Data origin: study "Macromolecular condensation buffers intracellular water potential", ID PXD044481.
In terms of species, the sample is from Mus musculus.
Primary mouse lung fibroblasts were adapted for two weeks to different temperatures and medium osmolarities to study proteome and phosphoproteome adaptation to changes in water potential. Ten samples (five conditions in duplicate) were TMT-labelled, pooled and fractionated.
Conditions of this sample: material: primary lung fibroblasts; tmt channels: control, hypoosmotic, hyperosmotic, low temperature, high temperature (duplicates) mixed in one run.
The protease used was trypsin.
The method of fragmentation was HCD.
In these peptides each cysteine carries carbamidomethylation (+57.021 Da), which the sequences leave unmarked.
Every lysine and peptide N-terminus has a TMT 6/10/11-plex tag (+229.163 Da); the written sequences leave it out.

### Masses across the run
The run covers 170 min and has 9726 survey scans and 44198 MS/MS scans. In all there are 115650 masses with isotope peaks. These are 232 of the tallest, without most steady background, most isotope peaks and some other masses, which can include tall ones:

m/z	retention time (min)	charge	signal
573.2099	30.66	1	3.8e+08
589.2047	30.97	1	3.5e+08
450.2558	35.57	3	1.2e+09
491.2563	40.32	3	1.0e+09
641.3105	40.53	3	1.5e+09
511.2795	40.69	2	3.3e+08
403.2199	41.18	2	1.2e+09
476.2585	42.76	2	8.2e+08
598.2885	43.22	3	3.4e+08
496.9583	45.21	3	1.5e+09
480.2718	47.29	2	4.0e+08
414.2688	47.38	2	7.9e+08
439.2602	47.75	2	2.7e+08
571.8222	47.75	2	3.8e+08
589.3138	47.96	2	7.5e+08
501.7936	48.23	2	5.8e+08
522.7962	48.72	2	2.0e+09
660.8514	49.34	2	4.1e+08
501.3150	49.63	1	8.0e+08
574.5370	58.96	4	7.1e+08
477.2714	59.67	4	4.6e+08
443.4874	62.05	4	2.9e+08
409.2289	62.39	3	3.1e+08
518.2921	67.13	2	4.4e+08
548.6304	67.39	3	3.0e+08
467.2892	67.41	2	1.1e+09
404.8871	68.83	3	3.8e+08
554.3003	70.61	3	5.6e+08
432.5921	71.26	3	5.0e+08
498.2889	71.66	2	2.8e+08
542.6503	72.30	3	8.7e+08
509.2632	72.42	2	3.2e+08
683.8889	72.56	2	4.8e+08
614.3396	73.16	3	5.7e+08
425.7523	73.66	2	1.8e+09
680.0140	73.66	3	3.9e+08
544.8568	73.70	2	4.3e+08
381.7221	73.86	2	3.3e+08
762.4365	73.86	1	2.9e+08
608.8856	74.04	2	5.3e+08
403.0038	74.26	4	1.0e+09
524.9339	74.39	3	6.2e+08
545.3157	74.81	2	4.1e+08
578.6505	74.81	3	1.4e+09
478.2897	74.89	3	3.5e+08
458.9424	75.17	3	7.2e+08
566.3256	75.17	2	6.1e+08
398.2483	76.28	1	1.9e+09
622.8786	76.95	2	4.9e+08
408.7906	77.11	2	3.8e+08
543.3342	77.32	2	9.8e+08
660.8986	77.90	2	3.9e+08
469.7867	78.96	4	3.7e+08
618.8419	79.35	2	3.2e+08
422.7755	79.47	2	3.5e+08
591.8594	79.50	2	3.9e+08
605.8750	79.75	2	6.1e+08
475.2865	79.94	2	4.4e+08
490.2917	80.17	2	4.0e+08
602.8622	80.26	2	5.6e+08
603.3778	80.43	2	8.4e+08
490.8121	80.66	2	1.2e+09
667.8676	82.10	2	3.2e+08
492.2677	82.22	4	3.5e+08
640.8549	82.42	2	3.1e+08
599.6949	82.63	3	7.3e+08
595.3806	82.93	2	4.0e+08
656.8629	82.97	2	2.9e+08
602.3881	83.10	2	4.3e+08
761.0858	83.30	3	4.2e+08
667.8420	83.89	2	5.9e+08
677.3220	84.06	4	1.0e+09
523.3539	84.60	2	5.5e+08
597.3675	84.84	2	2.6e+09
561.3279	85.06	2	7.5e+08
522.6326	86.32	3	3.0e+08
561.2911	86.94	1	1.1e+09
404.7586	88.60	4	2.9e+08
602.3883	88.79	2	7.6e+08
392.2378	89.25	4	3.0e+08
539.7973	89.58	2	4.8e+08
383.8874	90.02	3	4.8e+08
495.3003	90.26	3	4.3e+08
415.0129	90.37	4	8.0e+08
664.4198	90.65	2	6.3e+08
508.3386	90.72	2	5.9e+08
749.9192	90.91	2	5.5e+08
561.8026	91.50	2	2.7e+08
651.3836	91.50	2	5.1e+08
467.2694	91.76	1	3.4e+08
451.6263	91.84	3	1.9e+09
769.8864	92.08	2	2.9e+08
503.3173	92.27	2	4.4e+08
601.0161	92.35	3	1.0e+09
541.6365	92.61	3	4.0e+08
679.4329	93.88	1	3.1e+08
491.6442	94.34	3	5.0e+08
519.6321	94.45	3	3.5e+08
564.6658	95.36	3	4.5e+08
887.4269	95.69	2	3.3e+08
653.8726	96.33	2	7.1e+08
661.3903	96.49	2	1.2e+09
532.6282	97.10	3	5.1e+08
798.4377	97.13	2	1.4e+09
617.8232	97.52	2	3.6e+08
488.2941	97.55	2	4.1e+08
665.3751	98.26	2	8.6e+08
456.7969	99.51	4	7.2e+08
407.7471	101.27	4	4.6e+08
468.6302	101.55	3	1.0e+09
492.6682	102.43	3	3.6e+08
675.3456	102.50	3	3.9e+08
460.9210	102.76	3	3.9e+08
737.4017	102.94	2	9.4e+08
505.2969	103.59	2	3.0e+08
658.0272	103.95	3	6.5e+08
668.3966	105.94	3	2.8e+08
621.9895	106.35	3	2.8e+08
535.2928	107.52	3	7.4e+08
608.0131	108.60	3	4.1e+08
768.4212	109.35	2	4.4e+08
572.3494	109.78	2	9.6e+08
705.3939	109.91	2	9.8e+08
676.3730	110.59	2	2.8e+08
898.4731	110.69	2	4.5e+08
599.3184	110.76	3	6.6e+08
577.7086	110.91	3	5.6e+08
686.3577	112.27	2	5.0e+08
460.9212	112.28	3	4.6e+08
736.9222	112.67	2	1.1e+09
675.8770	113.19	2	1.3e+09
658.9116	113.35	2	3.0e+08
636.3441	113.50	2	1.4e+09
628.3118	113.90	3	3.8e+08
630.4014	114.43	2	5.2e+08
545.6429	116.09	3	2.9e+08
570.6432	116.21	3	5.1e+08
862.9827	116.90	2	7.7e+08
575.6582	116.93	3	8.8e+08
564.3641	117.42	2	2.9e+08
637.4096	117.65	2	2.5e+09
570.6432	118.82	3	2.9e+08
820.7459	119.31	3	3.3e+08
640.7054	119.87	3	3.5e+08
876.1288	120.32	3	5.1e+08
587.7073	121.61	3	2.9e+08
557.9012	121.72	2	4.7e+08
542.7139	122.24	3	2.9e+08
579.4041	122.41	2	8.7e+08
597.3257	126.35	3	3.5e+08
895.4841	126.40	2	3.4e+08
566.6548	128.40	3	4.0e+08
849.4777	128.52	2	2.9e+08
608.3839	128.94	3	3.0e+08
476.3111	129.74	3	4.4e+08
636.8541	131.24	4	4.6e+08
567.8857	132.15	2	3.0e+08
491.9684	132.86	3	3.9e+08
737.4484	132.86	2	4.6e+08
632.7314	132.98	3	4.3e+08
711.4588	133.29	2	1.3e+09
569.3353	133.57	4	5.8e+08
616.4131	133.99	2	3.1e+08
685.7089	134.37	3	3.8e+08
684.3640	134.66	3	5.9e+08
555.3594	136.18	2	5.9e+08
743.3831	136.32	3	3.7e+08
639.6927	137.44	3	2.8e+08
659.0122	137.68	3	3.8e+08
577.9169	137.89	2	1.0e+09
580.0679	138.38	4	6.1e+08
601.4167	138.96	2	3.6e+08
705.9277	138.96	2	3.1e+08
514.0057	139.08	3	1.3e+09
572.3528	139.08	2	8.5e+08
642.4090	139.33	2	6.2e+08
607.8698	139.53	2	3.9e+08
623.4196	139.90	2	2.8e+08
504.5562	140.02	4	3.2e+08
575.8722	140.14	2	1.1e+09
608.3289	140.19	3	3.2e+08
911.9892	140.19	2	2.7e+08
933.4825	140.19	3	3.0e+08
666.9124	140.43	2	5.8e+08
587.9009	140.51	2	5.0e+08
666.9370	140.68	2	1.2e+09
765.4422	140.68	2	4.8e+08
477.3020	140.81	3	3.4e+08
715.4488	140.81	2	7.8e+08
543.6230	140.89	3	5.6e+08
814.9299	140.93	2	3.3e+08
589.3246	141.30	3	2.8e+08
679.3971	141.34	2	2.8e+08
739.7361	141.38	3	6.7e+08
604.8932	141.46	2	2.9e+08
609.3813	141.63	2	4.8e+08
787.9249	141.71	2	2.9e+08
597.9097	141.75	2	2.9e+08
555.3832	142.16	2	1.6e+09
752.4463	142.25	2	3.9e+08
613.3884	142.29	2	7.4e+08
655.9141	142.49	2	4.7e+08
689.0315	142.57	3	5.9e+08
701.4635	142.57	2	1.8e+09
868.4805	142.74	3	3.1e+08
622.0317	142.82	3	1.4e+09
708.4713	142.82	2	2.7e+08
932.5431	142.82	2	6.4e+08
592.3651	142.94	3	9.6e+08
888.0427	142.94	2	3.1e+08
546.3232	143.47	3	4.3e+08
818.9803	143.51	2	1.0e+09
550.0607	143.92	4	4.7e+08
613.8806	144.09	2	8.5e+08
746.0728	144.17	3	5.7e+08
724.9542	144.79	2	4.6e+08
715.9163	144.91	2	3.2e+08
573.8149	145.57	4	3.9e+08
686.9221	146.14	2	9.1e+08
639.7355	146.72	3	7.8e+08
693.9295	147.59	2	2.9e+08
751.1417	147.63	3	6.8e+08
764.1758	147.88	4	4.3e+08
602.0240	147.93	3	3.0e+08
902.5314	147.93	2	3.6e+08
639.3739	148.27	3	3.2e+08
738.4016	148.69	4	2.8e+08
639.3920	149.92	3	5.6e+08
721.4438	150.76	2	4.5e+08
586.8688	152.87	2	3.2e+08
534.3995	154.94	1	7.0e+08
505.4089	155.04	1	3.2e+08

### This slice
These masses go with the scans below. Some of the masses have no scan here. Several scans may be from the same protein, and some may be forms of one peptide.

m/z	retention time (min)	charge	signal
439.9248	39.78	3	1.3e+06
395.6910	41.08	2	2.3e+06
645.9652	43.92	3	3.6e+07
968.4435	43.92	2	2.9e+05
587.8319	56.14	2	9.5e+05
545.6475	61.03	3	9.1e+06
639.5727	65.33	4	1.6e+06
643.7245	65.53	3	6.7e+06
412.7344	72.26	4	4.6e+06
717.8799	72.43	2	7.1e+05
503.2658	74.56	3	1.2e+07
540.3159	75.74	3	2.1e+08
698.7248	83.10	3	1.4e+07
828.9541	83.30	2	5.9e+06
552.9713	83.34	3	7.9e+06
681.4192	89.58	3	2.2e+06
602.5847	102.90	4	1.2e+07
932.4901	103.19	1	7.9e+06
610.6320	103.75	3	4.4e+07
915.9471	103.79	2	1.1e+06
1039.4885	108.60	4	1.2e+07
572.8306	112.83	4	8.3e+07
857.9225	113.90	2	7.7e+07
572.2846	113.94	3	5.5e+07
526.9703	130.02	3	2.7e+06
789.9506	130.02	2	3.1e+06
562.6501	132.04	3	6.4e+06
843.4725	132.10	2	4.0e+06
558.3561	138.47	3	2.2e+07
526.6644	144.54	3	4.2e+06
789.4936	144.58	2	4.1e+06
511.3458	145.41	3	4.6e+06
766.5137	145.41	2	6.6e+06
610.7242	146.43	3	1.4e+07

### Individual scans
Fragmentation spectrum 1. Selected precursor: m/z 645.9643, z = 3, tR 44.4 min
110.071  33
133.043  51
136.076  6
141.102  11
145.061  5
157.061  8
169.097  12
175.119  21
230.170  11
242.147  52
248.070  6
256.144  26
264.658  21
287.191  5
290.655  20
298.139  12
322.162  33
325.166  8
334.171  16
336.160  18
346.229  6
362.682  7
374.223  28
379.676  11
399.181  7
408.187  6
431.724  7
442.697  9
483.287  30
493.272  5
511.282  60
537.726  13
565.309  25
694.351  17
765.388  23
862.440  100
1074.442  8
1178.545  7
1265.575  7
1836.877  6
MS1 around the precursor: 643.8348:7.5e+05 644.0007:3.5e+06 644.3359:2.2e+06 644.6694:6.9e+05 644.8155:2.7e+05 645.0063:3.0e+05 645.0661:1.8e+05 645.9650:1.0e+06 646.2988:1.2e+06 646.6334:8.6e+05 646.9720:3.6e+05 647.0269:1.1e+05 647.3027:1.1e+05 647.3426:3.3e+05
What it could be:
#1 GSHCSGSGDPAEYNLR (prob. 0.99)
From: Prelamin-A/C (Lmna, P48678)
Identified fragments:
110.071,imm. H
133.043,imm. C(cam)
136.076,imm. Y
141.102,PA-CO internal
145.061,SG internal
169.097,PA internal
175.119,y_1+
230.170,cleaved tag
248.070,CS internal
256.144,b_3++
287.191,b_1+
298.139,PAE internal
336.160,b_4++
346.229,a_2+
374.223,b_2+
379.676,b_5++
399.181,b_6-H2O++
408.187,b_6++
431.724,y_7++
442.697,b_7-H2O++
483.287,a_3+
493.272,b_3-H2O+
511.282,b_3+
537.726,b_9++
565.309,y_4+
694.351,y_5+
765.388,y_6+
862.440,y_7+
1074.442,b_9+
1178.545,y_11+
1265.575,y_12+

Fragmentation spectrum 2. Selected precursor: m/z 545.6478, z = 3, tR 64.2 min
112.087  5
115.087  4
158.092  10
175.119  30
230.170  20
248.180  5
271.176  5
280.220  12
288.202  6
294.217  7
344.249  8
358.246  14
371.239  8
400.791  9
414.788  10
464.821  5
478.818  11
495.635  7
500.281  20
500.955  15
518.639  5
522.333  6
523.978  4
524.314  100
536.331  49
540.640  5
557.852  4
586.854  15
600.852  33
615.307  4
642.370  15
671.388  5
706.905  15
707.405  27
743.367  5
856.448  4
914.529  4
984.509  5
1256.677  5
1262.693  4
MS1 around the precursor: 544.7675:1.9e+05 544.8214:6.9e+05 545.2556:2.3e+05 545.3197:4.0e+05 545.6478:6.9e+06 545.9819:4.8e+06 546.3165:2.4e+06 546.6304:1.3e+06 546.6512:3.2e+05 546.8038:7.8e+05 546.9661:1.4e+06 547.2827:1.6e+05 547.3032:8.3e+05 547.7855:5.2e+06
What it could be:
#1 KQLQDEM[Oxidation]LR (prob. 0.99)
From: Prelamin-A/C (Lmna, P48678)
Identified fragments:
112.087,imm. R-NH3
158.092,y_1-NH3+
175.119,y_1+
230.170,cleaved tag
271.176,y_2-NH3+
288.202,y_2+
294.217,b_1++
358.246,b_2++
371.239,y_3-CH4SO+
414.788,b_3++
478.818,b_4++
500.281,y_4-CH4SO+
524.314,p-CH4SO+++
536.331,b_5++
600.852,b_6++
615.307,y_5-CH4SO+
743.367,y_6-CH4SO+
856.448,y_7-CH4SO+
984.509,y_8-CH4SO+

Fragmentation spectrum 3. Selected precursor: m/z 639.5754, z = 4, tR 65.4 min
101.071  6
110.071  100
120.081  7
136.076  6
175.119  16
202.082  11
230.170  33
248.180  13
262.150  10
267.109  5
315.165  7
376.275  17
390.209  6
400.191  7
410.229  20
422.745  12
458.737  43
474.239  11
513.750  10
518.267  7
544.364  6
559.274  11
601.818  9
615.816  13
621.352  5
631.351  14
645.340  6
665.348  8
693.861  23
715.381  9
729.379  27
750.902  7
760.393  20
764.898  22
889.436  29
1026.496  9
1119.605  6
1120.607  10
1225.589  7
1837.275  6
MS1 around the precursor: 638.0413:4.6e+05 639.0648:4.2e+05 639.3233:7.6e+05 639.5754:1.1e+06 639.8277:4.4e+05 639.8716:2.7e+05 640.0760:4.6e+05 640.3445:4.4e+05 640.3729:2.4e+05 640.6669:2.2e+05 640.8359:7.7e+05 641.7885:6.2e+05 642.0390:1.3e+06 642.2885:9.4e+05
What it could be:
#1 QSAERN[Deamidated]SNLVGAAHEELQQSR at M+1 (prob. 0.80)
#2 QSAERNSN[Deamidated]LVGAAHEELQQSR at M+1 (prob. 0.05)
From: Prelamin-A/C (Lmna, P48678)
Identified fragments (top candidate):
101.071,imm. Q
110.071,imm. H
175.119,y_1+
202.082,SN internal
230.170,cleaved tag
262.150,y_2+
267.109,HE internal
315.165,SNL internal
390.209,y_3+
458.737,b_6++
513.750,y_8++
518.267,y_4+
559.274,b_8++
615.816,b_9++
631.351,y_5+
645.340,b_4+
665.348,b_10++
693.861,b_11++
729.379,b_12++
760.393,y_6+
764.898,b_13++
889.436,y_7+
1026.496,y_8+
1225.589,y_11+

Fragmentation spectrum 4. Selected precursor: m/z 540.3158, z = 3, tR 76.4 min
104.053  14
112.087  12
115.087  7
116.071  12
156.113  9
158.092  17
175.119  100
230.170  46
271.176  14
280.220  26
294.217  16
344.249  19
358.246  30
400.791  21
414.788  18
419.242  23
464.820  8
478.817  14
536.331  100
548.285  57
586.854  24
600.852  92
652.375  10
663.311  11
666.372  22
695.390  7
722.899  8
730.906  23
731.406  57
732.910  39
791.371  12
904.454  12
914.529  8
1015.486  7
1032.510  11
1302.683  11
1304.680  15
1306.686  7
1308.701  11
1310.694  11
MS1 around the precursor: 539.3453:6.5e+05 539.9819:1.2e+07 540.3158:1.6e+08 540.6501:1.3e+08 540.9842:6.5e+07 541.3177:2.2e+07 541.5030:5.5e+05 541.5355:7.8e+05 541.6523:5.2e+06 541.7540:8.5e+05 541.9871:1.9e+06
Relative to scan 2, the neutral mass is about 16.00 Da lighter. The peaks in common include scan 2's b_1++, b_2++, b_3++, b_4++, b_5++, b_6++ and y_1+.
What it could be:
#1 KQLQDEMLR (prob. 0.99)
From: Prelamin-A/C (Lmna, P48678)
Identified fragments:
104.053,imm. M
112.087,imm. R-NH3
158.092,y_1-NH3+
175.119,y_1+
230.170,cleaved tag
271.176,y_2-NH3+
294.217,b_1++
358.246,b_2++
414.788,b_3++
419.242,y_3+
478.817,b_4++
536.331,b_5++
548.285,y_4+
600.852,b_6++
663.311,y_5+
666.372,b_7++
791.371,y_6+
904.454,y_7+
1015.486,y_8-NH3+
1032.510,y_8+

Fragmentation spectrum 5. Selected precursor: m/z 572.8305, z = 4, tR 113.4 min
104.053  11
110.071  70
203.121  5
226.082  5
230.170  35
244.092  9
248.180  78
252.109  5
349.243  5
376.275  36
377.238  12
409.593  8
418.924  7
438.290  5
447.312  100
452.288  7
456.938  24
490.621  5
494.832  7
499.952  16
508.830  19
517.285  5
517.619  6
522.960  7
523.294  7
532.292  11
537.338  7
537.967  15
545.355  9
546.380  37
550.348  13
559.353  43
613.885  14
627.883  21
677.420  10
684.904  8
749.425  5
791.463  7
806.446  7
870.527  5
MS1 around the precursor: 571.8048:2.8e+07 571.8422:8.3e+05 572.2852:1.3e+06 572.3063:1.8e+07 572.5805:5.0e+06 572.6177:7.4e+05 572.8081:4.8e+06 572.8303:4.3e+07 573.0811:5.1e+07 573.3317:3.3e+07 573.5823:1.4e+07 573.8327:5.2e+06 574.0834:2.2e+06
What it could be: no reliable match

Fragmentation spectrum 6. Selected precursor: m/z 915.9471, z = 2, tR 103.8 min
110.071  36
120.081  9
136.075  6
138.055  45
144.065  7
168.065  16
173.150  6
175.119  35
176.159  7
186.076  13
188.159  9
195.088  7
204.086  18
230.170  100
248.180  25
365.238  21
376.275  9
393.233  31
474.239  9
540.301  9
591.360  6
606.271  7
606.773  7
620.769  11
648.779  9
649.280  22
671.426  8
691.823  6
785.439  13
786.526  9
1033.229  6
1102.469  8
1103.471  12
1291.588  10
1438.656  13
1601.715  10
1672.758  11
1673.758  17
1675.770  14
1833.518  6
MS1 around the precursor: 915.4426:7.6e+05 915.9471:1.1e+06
What it could be:
#1 YFTCDEGHGIFVR at M+1 (prob. 0.99)
From: Dynactin subunit 1 (Dctn1, O08788)
Identified fragments:
110.071,imm. H
120.081,imm. F
136.075,imm. Y
175.119,y_1+
230.170,cleaved tag
365.238,a_1+
393.233,b_1+
540.301,b_2+
591.360,y_5+
648.779,b_9++
649.280,b_9++ M+1
785.439,y_7+
1102.469,b_7+
1103.471,b_7+ M+1

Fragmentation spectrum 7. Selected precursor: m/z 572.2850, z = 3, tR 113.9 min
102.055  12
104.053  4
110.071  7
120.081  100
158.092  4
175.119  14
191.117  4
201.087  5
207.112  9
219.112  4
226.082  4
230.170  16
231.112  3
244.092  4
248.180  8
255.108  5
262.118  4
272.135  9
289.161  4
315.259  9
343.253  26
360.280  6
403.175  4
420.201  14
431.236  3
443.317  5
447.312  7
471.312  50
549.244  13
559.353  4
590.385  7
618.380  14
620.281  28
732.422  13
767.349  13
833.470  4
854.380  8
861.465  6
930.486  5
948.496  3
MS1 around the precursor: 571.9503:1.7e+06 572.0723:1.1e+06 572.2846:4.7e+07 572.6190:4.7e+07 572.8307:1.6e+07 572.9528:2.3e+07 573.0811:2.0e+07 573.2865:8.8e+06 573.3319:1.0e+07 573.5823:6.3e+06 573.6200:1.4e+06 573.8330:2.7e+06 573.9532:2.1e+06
What it could be:
#1 IQFNESFAEMNR (prob. 0.99)
From: Cytochrome c oxidase subunit 4 isoform 1, mitochondrial (Cox4i1, P19783)
Identified fragments:
102.055,imm. E
104.053,imm. M
120.081,imm. F
158.092,y_1-NH3+
175.119,y_1+
191.117,FA-CO internal
201.087,AE internal
219.112,FA internal
226.082,NE-H2O internal
230.170,cleaved tag
244.092,NE internal
262.118,FN internal
272.135,y_2-NH3+
289.161,y_2+
315.259,a_1+
343.253,b_1+
403.175,y_3-NH3+
420.201,y_3+
443.317,a_2+
471.312,b_2+
549.244,y_4+
590.385,a_3+
618.380,b_3+
620.281,y_5+
732.422,b_4+
767.349,y_6+
833.470,a_5+
854.380,y_7+
861.465,b_5+
930.486,b_6-H2O+
948.496,b_6+

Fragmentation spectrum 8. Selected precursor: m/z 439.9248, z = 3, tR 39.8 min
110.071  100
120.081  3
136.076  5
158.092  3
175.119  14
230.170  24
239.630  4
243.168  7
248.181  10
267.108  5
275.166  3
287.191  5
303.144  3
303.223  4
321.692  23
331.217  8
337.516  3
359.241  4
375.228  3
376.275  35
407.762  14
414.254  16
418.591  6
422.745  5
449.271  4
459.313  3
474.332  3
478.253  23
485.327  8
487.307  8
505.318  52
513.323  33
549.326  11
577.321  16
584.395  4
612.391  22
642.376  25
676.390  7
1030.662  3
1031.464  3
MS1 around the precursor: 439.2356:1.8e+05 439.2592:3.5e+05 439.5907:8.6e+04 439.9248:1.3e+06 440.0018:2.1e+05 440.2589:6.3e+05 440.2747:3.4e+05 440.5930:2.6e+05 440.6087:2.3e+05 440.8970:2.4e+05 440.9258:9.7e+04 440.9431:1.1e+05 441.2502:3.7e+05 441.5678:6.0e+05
What it could be:
#1 TM[Oxidation]VVHEK (prob. 0.99)
From: Superoxide dismutase [Cu-Zn] (Sod1, P08228)
Identified fragments:
110.071,imm. H
230.170,cleaved tag
267.108,HE internal
303.223,a_1+
321.692,y_3++
331.217,b_1+
376.275,y_1+
414.254,b_2-CH4SO+
418.591,p-CH4SO+++
478.253,b_2+
487.307,y_2-H2O+
505.318,y_2+
513.323,b_3-CH4SO+
549.326,a_3+
577.321,b_3+
612.391,b_4-CH4SO+
642.376,y_3+
676.390,b_4+

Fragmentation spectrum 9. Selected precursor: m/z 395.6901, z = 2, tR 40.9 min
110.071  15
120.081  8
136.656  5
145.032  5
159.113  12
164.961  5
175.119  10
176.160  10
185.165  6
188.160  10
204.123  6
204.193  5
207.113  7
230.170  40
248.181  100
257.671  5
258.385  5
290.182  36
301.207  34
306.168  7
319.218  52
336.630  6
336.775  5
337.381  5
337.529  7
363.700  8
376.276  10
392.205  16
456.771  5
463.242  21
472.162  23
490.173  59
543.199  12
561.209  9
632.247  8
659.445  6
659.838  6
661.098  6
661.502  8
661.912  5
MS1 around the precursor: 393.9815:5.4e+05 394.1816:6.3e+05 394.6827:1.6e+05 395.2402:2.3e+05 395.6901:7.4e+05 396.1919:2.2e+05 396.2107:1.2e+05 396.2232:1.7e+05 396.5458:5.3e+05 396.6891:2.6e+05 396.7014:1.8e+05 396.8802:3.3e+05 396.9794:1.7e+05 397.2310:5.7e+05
What it could be: not identified

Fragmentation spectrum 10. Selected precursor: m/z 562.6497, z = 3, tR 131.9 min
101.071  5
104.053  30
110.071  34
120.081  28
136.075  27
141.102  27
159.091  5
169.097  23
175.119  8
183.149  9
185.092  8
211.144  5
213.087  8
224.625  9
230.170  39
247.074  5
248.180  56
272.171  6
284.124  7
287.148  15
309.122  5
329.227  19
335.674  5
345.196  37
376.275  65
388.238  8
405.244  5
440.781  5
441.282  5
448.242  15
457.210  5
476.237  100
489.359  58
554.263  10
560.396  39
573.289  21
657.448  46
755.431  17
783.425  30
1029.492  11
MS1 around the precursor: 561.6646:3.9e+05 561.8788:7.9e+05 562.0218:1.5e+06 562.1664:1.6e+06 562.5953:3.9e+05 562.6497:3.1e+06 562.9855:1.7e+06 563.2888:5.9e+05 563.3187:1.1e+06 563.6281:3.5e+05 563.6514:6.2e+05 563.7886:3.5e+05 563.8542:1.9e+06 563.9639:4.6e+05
What it could be:
#1 DMPPLMDPALK (prob. 0.99)
From: Glutathione S-transferase theta-3 (Gstt3, Q99L20)
Identified fragments:
104.053,imm. M
141.102,PA-CO internal
169.097,PA internal
183.149,PL-CO internal
185.092,DP-CO internal
211.144,PL internal
213.087,DP internal
230.170,cleaved tag
247.074,MD internal
284.124,DPA internal
329.227,y_4++
345.196,b_1+
376.275,y_1+
448.242,a_2+
457.210,PLMD internal
476.237,b_2+
489.359,y_2+
554.263,PPLMD internal
560.396,y_3+
573.289,b_3+
657.448,y_4+
755.431,a_5+
783.425,b_5+
1029.492,b_7+

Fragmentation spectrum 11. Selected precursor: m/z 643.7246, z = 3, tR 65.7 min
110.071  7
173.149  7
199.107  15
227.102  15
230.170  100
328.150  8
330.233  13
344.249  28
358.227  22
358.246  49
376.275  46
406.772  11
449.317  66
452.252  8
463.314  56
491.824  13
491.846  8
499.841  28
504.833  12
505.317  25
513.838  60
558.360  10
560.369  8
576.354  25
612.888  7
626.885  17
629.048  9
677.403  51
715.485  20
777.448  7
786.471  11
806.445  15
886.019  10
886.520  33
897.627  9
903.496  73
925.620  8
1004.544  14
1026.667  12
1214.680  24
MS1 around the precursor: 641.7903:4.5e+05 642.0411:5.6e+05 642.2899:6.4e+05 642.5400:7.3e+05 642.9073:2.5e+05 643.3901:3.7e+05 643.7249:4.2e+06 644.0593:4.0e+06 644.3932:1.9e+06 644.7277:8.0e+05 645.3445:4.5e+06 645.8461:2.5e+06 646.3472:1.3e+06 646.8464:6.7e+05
What it could be:
#1 QKPITPETAEK (prob. 0.99)
From: Cell division control protein 42 homolog (Cdc42, P60766)
Identified fragments:
199.107,TP internal
227.102,PE internal
230.170,cleaved tag
328.150,TPE internal
330.233,a_1+
358.227,b_1+
358.246,b_2++
376.275,y_1+
406.772,b_3++
452.252,y_6++
463.314,b_4++
504.833,b_5-H2O++
505.317,y_2+
513.838,b_5++
576.354,y_3+
626.885,b_7++
677.403,y_4+
715.485,b_2+
777.448,b_10++
786.471,y_10++
806.445,y_5+
897.627,a_4+
903.496,y_6+
925.620,b_4+
1004.544,y_7+
1026.667,b_5+
1214.680,y_9+

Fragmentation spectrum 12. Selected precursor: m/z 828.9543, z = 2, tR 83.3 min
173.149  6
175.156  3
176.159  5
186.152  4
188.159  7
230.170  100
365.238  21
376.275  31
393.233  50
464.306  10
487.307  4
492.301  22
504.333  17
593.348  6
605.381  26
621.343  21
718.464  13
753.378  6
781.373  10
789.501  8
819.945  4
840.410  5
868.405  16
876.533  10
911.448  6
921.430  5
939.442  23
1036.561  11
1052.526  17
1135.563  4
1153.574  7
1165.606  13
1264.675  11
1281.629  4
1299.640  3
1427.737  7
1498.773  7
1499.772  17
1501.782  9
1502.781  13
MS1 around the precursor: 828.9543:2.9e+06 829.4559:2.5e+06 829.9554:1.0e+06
What it could be:
#1 YVECSALTQK (prob. 0.99)
From: Cell division control protein 42 homolog (Cdc42, P60766) (or a close relative)
Identified fragments:
230.170,cleaved tag
365.238,a_1+
376.275,y_1+
393.233,b_1+
464.306,a_2+
487.307,y_2-NH3+
492.301,b_2+
504.333,y_2+
593.348,a_3+
605.381,y_3+
621.343,b_3+
718.464,y_4+
753.378,a_4+
781.373,b_4+
789.501,y_5+
819.945,p-H2O++
840.410,a_5+
868.405,b_5+
876.533,y_6+
911.448,a_6+
921.430,b_6-H2O+
939.442,b_6+
1036.561,y_7+
1052.526,b_7+
1135.563,b_8-H2O+
1153.574,b_8+
1165.606,y_8+
1264.675,y_9+
1281.629,b_9+

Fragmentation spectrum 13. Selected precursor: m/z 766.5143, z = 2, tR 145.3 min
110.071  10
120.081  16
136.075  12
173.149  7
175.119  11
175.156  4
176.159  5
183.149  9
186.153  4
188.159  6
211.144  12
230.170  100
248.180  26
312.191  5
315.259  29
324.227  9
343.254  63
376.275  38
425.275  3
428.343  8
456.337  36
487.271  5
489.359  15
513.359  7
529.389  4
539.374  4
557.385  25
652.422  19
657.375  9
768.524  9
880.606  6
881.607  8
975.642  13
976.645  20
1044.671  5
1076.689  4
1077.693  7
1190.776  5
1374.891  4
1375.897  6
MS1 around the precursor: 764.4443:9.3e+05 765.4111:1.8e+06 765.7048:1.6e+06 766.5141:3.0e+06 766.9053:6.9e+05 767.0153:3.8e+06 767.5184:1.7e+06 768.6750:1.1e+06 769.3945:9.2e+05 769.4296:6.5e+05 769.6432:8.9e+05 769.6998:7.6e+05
What it could be:
#1 LITPIIYIK (prob. 0.99)
From: Glycogen synthase kinase-3 alpha (Gsk3a, Q2NL51)
Identified fragments:
136.075,imm. Y
183.149,PI-CO internal
211.144,PI internal
230.170,cleaved tag
312.191,ITP internal
315.259,a_1+
324.227,PII internal
343.254,b_1+
376.275,y_1+
425.275,ITPI internal
428.343,a_2+
456.337,b_2+
489.359,y_2+
529.389,a_3+
539.374,b_3-H2O+
557.385,b_3+
652.422,y_3+
880.606,b_6+
975.642,y_6+
1076.689,y_7+

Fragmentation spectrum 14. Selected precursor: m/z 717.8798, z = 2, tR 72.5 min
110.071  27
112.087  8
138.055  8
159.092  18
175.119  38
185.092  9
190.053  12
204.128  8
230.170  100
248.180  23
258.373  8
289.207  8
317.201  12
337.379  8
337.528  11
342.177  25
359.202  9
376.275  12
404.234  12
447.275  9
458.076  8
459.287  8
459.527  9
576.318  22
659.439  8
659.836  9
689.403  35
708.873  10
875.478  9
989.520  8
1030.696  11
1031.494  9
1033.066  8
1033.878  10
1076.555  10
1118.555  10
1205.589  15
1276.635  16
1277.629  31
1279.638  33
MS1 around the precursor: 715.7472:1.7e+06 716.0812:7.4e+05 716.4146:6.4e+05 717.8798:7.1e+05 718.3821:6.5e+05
What it could be:
#1 SSATLWNSPSR (prob. 0.99)
From: MAP7 domain-containing protein 1 (Map7d1, A2AJI0)
Identified fragments:
112.087,imm. R-NH3
159.092,imm. W
175.119,y_1+
230.170,cleaved tag
289.207,a_1+
317.201,b_1+
342.177,y_3-NH3+
359.202,y_3+
404.234,b_2+
447.275,a_3+
576.318,b_4+
689.403,b_5+
708.873,p-H2O++
875.478,b_6+
989.520,b_7+
1076.555,b_8+
1118.555,y_10+

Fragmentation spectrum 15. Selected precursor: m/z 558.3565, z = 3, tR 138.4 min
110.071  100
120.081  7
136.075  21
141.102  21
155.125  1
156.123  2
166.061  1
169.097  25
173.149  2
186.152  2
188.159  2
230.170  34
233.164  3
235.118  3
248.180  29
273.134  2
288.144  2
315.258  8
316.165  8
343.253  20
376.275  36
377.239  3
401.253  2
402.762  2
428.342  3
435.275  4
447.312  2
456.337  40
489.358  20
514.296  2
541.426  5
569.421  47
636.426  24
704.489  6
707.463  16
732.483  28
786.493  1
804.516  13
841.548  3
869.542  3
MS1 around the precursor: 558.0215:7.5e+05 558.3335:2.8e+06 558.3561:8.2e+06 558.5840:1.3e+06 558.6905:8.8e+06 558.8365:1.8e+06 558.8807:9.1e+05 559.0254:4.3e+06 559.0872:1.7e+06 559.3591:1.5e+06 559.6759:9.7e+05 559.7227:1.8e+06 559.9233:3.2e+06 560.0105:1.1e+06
What it could be:
#1 ILIYHPAFIK (prob. 0.99)
From: CMP-N-acetylneuraminate-beta-galactosamide-alpha-2,3-sialyltransferase 1 (St3gal1, P54751)
Identified fragments:
110.071,imm. H
120.081,imm. F
136.075,imm. Y
141.102,PA-CO internal
169.097,PA internal
230.170,cleaved tag
235.118,HP internal
315.258,a_1+
316.165,PAF internal
343.253,b_1+
376.275,y_1+
402.762,y_5++
428.342,a_2+
435.275,b_5++
456.337,b_2+
489.358,y_2+
541.426,a_3+
569.421,b_3+
636.426,y_3+
704.489,a_4+
707.463,y_4+
732.483,b_4+
804.516,y_5+
841.548,a_5+
869.542,b_5+

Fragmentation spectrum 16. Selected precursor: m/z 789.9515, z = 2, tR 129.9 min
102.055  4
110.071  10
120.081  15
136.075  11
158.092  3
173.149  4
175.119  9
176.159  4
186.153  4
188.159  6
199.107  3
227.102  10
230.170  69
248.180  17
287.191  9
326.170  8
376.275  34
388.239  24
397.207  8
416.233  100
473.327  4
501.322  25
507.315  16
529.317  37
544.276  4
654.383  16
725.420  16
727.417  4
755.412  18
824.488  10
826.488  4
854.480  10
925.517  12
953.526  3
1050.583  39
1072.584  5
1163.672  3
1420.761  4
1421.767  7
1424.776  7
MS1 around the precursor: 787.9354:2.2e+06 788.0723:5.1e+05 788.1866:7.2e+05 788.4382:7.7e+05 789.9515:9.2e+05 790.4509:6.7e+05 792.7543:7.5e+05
What it could be:
#1 GEIPEVAFMK (prob. 0.99)
From: Nuclear RNA export factor 1 (Nxf1, Q99JX7)
Identified fragments:
102.055,imm. E
120.081,imm. F
199.107,PE-CO internal
227.102,PE internal
230.170,cleaved tag
287.191,b_1+
326.170,PEV internal
376.275,y_1+
388.239,a_2+
397.207,PEVA internal
416.233,b_2+
501.322,a_3+
507.315,y_2+
529.317,b_3+
544.276,PEVAF internal
654.383,y_3+
725.420,y_4+
727.417,a_5+
755.412,b_5+
824.488,y_5+
826.488,a_6+
854.480,b_6+
925.517,b_7+
953.526,y_6+
1050.583,y_7+
1072.584,b_8+
1163.672,y_8+

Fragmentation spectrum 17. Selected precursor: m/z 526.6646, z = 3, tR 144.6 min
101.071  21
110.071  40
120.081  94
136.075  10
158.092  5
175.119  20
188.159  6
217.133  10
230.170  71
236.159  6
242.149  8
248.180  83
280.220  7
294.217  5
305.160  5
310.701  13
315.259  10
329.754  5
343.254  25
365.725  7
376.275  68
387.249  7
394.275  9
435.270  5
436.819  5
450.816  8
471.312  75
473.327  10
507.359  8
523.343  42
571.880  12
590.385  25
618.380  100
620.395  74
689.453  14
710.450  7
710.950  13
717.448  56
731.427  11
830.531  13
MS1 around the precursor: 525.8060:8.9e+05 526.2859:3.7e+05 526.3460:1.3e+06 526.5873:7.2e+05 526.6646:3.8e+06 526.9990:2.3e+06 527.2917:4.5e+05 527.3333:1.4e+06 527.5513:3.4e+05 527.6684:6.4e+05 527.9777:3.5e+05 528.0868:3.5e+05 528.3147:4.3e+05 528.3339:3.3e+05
What it could be:
#1 IQFVLQPFK (prob. 0.99)
From: TRAF-interacting protein with FHA domain-containing protein A (Tifa, Q793I8)
Identified fragments:
101.071,imm. Q
120.081,imm. F
230.170,cleaved tag
242.149,LQ internal
310.701,y_3++
315.259,a_1+
343.254,b_1+
376.275,y_1+
471.312,b_2+
523.343,y_2+
590.385,a_3+
618.380,b_3+
620.395,y_3+
689.453,a_4+
717.448,b_4+
731.427,y_4-NH3+
830.531,b_5+

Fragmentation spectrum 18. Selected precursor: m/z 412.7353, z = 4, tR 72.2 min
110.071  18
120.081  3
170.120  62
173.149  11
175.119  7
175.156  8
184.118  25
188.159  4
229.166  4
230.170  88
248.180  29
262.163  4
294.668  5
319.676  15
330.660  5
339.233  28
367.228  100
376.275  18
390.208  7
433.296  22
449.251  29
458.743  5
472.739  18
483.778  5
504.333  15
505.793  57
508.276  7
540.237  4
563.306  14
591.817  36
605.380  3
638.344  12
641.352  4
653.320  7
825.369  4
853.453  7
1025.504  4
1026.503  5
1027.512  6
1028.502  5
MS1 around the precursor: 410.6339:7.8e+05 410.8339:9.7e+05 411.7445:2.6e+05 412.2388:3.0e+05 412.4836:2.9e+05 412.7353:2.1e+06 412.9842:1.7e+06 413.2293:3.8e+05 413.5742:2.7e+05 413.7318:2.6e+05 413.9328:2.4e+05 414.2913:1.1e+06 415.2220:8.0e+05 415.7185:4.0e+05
What it could be: no reliable match

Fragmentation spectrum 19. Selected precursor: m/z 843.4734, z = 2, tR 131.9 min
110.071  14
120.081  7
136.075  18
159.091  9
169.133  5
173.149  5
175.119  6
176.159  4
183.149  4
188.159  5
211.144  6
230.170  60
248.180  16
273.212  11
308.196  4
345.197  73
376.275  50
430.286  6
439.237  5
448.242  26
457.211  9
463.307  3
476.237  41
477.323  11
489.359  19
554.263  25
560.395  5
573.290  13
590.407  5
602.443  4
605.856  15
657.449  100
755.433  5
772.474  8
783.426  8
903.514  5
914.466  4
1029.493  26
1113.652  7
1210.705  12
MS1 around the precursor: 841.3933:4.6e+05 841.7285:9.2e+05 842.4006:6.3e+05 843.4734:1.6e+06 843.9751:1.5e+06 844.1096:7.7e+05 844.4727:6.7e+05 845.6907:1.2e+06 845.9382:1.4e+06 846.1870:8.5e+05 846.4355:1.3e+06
Same neutral mass as scan 10, in a different charge state and at about the same time. Shared peaks include that scan's b_2+, b_3+, b_5+, b_7+, y_1+, y_2+, y_3+ and y_4+.
What it could be:
#1 DMPPLMDPALK (prob. 0.99)
From: Glutathione S-transferase theta-3 (Gstt3, Q99L20)
Identified fragments:
183.149,PL-CO internal
211.144,PL internal
230.170,cleaved tag
308.196,PPL internal
345.197,b_1+
376.275,y_1+
439.237,MPPL internal
448.242,a_2+
457.211,PLMD internal
476.237,b_2+
489.359,y_2+
554.263,PPLMD internal
560.395,y_3+
573.290,b_3+
605.856,y_9++
657.449,y_4+
755.433,a_5+
772.474,y_5+
783.426,b_5+
903.514,y_6+
914.466,b_6+
1029.493,b_7+
1113.652,y_8+
1210.705,y_9+

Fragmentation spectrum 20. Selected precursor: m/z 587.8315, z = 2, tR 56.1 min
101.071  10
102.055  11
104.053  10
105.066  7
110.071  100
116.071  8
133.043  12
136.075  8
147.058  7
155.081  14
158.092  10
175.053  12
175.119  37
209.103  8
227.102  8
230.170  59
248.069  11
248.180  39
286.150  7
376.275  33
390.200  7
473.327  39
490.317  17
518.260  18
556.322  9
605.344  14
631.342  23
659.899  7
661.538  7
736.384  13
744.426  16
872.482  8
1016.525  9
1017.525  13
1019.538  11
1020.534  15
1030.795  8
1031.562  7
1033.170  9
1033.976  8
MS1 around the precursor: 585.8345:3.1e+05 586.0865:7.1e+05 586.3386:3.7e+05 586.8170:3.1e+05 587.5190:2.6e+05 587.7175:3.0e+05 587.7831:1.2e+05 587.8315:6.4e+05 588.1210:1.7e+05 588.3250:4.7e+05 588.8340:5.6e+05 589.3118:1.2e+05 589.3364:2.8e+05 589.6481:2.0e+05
What it could be:
#1 CQLLQQR (prob. 0.99)
From: Hsp70-binding protein 1 (Hspbp1, Q99P31)
Identified fragments:
101.071,imm. Q
133.043,imm. C(cam)
158.092,y_1-NH3+
175.119,y_1+
230.170,cleaved tag
286.150,y_2-NH3+
390.200,b_1+
518.260,b_2+
631.342,b_3+
744.426,b_4+
872.482,b_5+

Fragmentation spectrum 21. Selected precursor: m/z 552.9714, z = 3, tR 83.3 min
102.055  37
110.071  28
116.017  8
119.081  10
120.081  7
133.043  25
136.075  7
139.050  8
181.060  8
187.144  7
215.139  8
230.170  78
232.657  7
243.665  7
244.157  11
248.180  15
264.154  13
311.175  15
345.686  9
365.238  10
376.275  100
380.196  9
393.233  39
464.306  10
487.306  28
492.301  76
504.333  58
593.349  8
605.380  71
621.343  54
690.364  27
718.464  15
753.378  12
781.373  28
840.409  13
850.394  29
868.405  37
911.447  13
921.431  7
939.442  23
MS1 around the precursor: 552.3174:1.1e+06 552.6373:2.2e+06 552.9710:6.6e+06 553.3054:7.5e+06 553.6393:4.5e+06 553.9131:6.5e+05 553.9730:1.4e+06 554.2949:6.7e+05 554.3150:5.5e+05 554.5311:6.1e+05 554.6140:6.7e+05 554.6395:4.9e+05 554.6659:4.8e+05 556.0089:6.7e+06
The same neutral mass as scan 12, in a different charge state and at about the same time. Shared peaks include scan 12's b_3+, b_4+, b_5+, b_6+, y_1+, y_2+, y_3+ and y_4+.
What it could be:
#1 YVECSALTQK (prob. 0.99)
From: Cell division control protein 42 homolog (Cdc42, P60766) (or a close relative)
Identified fragments:
102.055,imm. E
133.043,imm. C(cam)
136.075,imm. Y
187.144,LT-CO internal
215.139,LT internal
230.170,cleaved tag
244.157,y_2-NH3++
365.238,a_1+
376.275,y_1+
393.233,b_1+
464.306,a_2+
487.306,y_2-NH3+
492.301,b_2+
504.333,y_2+
593.349,a_3+
605.380,y_3+
621.343,b_3+
718.464,y_4+
753.378,a_4+
781.373,b_4+
840.409,a_5+
850.394,b_5-H2O+
868.405,b_5+
911.447,a_6+
921.431,b_6-H2O+
939.442,b_6+

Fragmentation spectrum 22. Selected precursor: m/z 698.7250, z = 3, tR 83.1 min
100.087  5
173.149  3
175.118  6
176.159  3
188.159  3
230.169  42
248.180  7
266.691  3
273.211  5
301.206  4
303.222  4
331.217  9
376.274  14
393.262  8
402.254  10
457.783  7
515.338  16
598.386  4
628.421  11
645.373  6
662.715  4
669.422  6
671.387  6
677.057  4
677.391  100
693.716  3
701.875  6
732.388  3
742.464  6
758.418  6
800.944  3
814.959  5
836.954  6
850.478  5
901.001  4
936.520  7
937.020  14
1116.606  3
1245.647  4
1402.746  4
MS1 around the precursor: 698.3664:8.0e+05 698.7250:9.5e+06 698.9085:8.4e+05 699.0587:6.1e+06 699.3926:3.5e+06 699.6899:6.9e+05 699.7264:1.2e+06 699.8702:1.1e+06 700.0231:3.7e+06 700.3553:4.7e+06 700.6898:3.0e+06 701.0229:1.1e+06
What it could be:
#1 TALINSTGEEVAM[Oxidation]RK (prob. 0.99)
From: Prelamin-A/C (Lmna, P48678)
Identified fragments:
230.169,cleaved tag
266.691,y_2++
303.222,a_1+
331.217,b_1+
376.274,y_1+
402.254,b_2+
515.338,b_3+
628.421,b_4+
677.391,p-CH4SO+++
742.464,b_5+
1116.606,b_9+
1245.647,b_10+
1402.746,y_11-CH4SO+

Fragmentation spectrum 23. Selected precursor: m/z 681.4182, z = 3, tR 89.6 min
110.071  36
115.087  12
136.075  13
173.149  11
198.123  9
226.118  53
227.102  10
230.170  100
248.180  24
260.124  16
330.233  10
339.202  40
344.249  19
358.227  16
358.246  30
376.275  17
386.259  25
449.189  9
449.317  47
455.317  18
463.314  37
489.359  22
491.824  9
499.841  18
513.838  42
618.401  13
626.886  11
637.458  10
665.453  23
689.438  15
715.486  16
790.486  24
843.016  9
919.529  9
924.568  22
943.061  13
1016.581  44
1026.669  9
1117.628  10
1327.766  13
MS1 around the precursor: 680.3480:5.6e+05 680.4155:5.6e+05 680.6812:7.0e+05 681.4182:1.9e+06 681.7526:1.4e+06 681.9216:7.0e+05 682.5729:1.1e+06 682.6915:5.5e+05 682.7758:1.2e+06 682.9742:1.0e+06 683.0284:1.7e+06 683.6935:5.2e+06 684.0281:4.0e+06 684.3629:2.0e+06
Relative to scan 11, this peptide measures about 113.08 Da heavier. The peaks in common include that scan's b_1+, b_2+, b_2++, b_4++, b_5+, b_5++ and b_7++. Shifted by that mass: that scan's y_1+ to 489.359 (y_2+ here), y_2+ to 618.401 (y_3+ here), y_3+ to 689.438 (y_4+ here), y_4+ to 790.486 (y_5+ here), y_5+ to 919.529 (y_6+ here).
What it could be:
#1 QKPITPETAEKL (prob. 0.99)
From: Cell division control protein 42 homolog (Cdc42, P60766)
Identified fragments:
230.170,cleaved tag
330.233,a_1+
358.227,b_1+
358.246,b_2++
463.314,b_4++
489.359,y_2+
513.838,b_5++
618.401,y_3+
626.886,b_7++
689.438,y_4+
715.486,b_2+
790.486,y_5+
843.016,y_11++
919.529,y_6+
1016.581,y_7+
1026.669,b_5+
1117.628,y_8+
1327.766,y_10+

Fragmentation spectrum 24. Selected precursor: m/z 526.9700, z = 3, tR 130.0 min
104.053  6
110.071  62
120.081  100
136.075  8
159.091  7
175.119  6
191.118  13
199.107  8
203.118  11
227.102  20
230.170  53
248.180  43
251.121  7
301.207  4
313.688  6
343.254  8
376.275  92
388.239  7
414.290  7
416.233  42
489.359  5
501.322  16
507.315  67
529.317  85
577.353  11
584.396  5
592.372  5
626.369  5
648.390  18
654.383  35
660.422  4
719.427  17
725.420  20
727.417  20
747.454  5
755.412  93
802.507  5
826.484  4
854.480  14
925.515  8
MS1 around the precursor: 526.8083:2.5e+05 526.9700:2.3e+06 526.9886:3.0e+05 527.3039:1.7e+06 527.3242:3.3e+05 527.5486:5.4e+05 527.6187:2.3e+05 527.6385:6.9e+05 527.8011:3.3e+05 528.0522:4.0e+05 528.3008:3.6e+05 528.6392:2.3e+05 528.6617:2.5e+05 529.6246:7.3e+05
The same neutral mass as scan 16, in a different charge state and at about the same time. The peaks in common include scan 16's b_3+, b_5+, b_6+, b_7+, y_1+, y_2+, y_3+ and y_4+.
What it could be:
#1 GEIPEVAFMK (prob. 0.99)
From: Nuclear RNA export factor 1 (Nxf1, Q99JX7)
Identified fragments:
104.053,imm. M
120.081,imm. F
199.107,PE-CO internal
227.102,PE internal
230.170,cleaved tag
376.275,y_1+
388.239,a_2+
416.233,b_2+
501.322,a_3+
507.315,y_2+
529.317,b_3+
626.369,b_4+
654.383,y_3+
725.420,y_4+
727.417,a_5+
755.412,b_5+
826.484,a_6+
854.480,b_6+
925.515,b_7+
Probably co-isolated: AIYAALSGNLK, charge 3, m/z 526.99; its peaks: b_2+ 414.290, y_2+ 489.359, b_3+ 577.353, b_4+ 648.390, y_4+ 660.422, b_5+ 719.427, y_5+ 747.454

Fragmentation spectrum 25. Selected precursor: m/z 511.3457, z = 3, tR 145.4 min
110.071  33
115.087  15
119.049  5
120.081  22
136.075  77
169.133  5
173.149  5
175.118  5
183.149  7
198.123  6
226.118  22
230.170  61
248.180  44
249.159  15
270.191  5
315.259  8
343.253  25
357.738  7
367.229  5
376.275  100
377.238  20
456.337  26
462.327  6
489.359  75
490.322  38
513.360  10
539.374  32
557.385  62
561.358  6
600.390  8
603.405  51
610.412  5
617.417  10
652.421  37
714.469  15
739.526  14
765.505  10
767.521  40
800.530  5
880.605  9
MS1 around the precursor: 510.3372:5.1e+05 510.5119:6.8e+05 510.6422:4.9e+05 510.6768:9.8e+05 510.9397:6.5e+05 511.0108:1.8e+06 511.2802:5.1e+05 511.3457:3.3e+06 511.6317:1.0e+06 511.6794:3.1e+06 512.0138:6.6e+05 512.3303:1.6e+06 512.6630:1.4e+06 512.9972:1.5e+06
The same neutral mass as scan 13, at another charge and at about the same time. The peaks in common include scan 13's b_1+, b_2+, b_3+, b_6+, y_1+, y_2+ and y_3+.
What it could be:
#1 LITPIIYIK (prob. 0.99)
From: Glycogen synthase kinase-3 alpha (Gsk3a, Q2NL51)
Identified fragments:
136.075,imm. Y
230.170,cleaved tag
315.259,a_1+
343.253,b_1+
376.275,y_1+
456.337,b_2+
489.359,y_2+
539.374,b_3-H2O+
557.385,b_3+
652.421,y_3+
739.526,a_5+
765.505,y_4+
767.521,b_5+
880.605,b_6+

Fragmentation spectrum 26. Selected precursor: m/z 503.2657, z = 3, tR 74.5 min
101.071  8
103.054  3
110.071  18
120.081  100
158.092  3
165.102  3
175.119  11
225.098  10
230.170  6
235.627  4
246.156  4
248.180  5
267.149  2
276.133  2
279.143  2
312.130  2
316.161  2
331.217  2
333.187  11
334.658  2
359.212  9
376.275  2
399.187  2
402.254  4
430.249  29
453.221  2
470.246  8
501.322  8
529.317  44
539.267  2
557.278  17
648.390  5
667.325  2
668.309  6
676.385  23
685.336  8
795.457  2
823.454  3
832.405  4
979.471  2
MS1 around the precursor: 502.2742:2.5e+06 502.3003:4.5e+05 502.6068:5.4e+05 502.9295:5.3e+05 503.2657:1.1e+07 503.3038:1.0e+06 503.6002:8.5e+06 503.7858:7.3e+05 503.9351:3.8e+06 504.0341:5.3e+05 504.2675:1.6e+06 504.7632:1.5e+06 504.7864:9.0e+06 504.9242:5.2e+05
What it could be:
#1 EAVFFQSHSAR (prob. 0.99)
From: DNA-directed RNA polymerase II subunit RPB9 (Polr2i, P60898)
Identified fragments:
101.071,imm. Q
110.071,imm. H
120.081,imm. F
158.092,y_1-NH3+
175.119,y_1+
225.098,SH internal
230.170,cleaved tag
235.627,y_4++
246.156,y_2+
276.133,FQ internal
279.143,y_5++
312.130,SHS internal
316.161,y_3-NH3+
331.217,a_1+
333.187,y_3+
334.658,y_6-NH3++
359.212,b_1+
402.254,a_2+
430.249,b_2+
453.221,y_4-NH3+
470.246,y_4+
501.322,a_3+
529.317,b_3+
539.267,y_5-H2O+
557.278,y_5+
648.390,a_4+
667.325,y_6-H2O+
668.309,y_6-NH3+
676.385,b_4+
685.336,y_6+
795.457,a_5+
823.454,b_5+
832.405,y_7+
979.471,y_8+

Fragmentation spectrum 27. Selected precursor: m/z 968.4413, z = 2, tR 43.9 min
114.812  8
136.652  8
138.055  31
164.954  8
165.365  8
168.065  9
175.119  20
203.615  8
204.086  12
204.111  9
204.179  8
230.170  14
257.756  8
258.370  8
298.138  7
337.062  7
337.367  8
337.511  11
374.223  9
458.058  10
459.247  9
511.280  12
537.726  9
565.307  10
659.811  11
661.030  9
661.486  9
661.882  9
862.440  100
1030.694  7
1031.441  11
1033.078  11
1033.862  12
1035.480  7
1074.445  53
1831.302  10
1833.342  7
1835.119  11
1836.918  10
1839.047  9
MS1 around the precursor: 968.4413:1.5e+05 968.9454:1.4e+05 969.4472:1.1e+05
Same neutral mass as scan 1, in a different charge state. The peaks in common include that scan's b_2+, b_3+, b_9+, b_9++, y_1+, y_4+ and y_7+.
What it could be:
#1 GSHCSGSGDPAEYNLR (prob. 0.90)
From: Prelamin-A/C (Lmna, P48678)
Identified fragments:
175.119,y_1+
230.170,cleaved tag
298.138,PAE internal
374.223,b_2+
511.280,b_3+
537.726,b_9++
565.307,y_4+
862.440,y_7+
1074.445,b_9+

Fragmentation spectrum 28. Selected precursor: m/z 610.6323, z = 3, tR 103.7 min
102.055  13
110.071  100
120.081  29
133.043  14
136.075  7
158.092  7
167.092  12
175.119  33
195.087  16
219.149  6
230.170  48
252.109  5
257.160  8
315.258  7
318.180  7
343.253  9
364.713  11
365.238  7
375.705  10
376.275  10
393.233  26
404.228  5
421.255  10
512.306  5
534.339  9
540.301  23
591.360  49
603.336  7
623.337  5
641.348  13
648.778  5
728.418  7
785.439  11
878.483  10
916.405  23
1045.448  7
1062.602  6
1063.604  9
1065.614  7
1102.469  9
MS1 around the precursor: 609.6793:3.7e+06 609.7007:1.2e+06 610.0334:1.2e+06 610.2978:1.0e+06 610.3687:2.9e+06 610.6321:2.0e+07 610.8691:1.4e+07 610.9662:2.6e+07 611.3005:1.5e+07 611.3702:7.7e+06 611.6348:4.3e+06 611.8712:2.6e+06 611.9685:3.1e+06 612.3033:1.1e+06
What it could be:
#1 YFTCDEGHGIFVR (prob. 0.99)
From: Dynactin subunit 1 (Dctn1, O08788)
Identified fragments:
102.055,imm. E
110.071,imm. H
120.081,imm. F
133.043,imm. C(cam)
136.075,imm. Y
158.092,y_1-NH3+
167.092,GH-CO internal
175.119,y_1+
195.087,GH internal
230.170,cleaved tag
252.109,GHG internal
257.160,y_2-NH3+
318.180,GIF internal
364.713,y_6++
365.238,a_1+
393.233,b_1+
404.228,y_3-NH3+
421.255,y_3+
512.306,a_2+
534.339,y_4+
540.301,b_2+
591.360,y_5+
623.337,b_3-H2O+
641.348,b_3+
648.778,b_9++
728.418,y_6+
785.439,y_7+
916.405,b_5+
1045.448,b_6+
1102.469,b_7+

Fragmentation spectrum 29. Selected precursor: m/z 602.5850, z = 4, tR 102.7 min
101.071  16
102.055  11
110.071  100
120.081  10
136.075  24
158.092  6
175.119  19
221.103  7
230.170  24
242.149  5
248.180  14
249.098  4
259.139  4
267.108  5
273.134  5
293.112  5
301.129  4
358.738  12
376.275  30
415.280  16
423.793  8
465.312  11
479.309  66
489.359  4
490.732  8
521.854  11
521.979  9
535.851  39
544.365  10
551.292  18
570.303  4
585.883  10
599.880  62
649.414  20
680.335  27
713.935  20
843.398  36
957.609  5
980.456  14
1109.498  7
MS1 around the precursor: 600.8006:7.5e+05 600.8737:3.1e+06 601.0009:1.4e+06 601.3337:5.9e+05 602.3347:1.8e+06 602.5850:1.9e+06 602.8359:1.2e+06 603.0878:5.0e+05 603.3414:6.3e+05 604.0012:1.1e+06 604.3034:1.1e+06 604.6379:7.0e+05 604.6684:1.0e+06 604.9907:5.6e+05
What it could be:
#1 KELQIQVEHYEFQTR at M+1 (prob. 0.99)
From: C-Jun-amino-terminal kinase-interacting protein 3 (Mapk8ip3, Q9ESN9)
Identified fragments:
101.071,imm. Q
102.055,imm. E
110.071,imm. H
120.081,imm. F
136.075,imm. Y
158.092,y_1-NH3+
175.119,y_1+
230.170,cleaved tag
242.149,LQ internal
249.098,EH-H2O internal
259.139,y_2-NH3+
267.108,EH internal
273.134,HY-CO internal
293.112,YE internal
301.129,HY internal
358.738,b_2++
415.280,b_3++
479.309,b_4++
490.732,y_7++
521.979,b_9+++
535.851,b_5++
551.292,y_4+
599.880,b_6++
649.414,b_7++
680.335,y_5+
713.935,b_8++
843.398,y_6+
957.609,b_4+
980.456,y_7+
1109.498,y_8+

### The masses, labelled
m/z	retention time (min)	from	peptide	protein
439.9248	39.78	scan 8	TM[Oxidation]VVHEK	Sod1
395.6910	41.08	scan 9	not assigned	-
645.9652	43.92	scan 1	GSHCSGSGDPAEYNLR	Lmna
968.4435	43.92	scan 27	GSHCSGSGDPAEYNLR	Lmna
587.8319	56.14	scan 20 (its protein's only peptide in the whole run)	CQLLQQR	Hspbp1 (rests on one peptide)
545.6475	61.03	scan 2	KQLQDEM[Oxidation]LR	Lmna
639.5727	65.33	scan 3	QSAERN[Deamidated]SNLVGAAHEELQQSR at M+1 (uncertain)	Lmna
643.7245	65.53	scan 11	QKPITPETAEK	Cdc42
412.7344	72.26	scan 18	not assigned	-
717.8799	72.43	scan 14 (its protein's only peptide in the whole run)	SSATLWNSPSR	Map7d1 (rests on one peptide)
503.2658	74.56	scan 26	EAVFFQSHSAR	Polr2i
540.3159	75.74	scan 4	KQLQDEMLR	Lmna
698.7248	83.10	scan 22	TALINSTGEEVAM[Oxidation]RK	Lmna
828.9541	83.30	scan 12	YVECSALTQK	Cdc42 (or a close relative)
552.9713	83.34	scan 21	YVECSALTQK	Cdc42 (or a close relative)
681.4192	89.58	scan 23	QKPITPETAEKL	Cdc42
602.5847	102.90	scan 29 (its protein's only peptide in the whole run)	KELQIQVEHYEFQTR at M+1	Mapk8ip3 (rests on one peptide)
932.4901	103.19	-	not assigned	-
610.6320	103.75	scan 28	YFTCDEGHGIFVR	Dctn1
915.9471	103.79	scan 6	YFTCDEGHGIFVR at M+1	Dctn1
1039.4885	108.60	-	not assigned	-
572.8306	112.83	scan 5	not assigned	-
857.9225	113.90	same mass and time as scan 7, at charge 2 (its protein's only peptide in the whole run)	IQFNESFAEMNR	Cox4i1 (rests on one peptide)
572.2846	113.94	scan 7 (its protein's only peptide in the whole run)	IQFNESFAEMNR	Cox4i1 (rests on one peptide)
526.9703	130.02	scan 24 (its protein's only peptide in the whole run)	GEIPEVAFMK	Nxf1 (rests on one peptide)
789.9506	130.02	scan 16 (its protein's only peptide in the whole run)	GEIPEVAFMK	Nxf1 (rests on one peptide)
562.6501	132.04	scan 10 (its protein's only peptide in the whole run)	DMPPLMDPALK	Gstt3 (rests on one peptide)
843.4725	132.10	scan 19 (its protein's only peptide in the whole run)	DMPPLMDPALK	Gstt3 (rests on one peptide)
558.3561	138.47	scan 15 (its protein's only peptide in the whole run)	ILIYHPAFIK	St3gal1 (rests on one peptide)
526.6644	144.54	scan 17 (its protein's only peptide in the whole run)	IQFVLQPFK	Tifa (rests on one peptide)
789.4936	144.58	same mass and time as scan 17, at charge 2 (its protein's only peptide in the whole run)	IQFVLQPFK	Tifa (rests on one peptide)
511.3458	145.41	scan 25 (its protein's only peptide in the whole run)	LITPIIYIK	Gsk3a (rests on one peptide)
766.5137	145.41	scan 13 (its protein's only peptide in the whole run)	LITPIIYIK	Gsk3a (rests on one peptide)
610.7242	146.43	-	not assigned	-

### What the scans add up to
- Scans 1, 2, 3, 4, 22 and 27: 4 peptides of Prelamin-A/C (Lmna, P48678). These scans cover residues 181-189, 276-296, 528-542 and 569-584 of its 665 residues.
- Scans 11, 12, 21 and 23: 3 peptides of Cell division control protein 42 homolog (Cdc42, P60766). These scans cover residues 134-145 and 154-163 of its 191 residues. 1 of the peptides could also come from a close relative.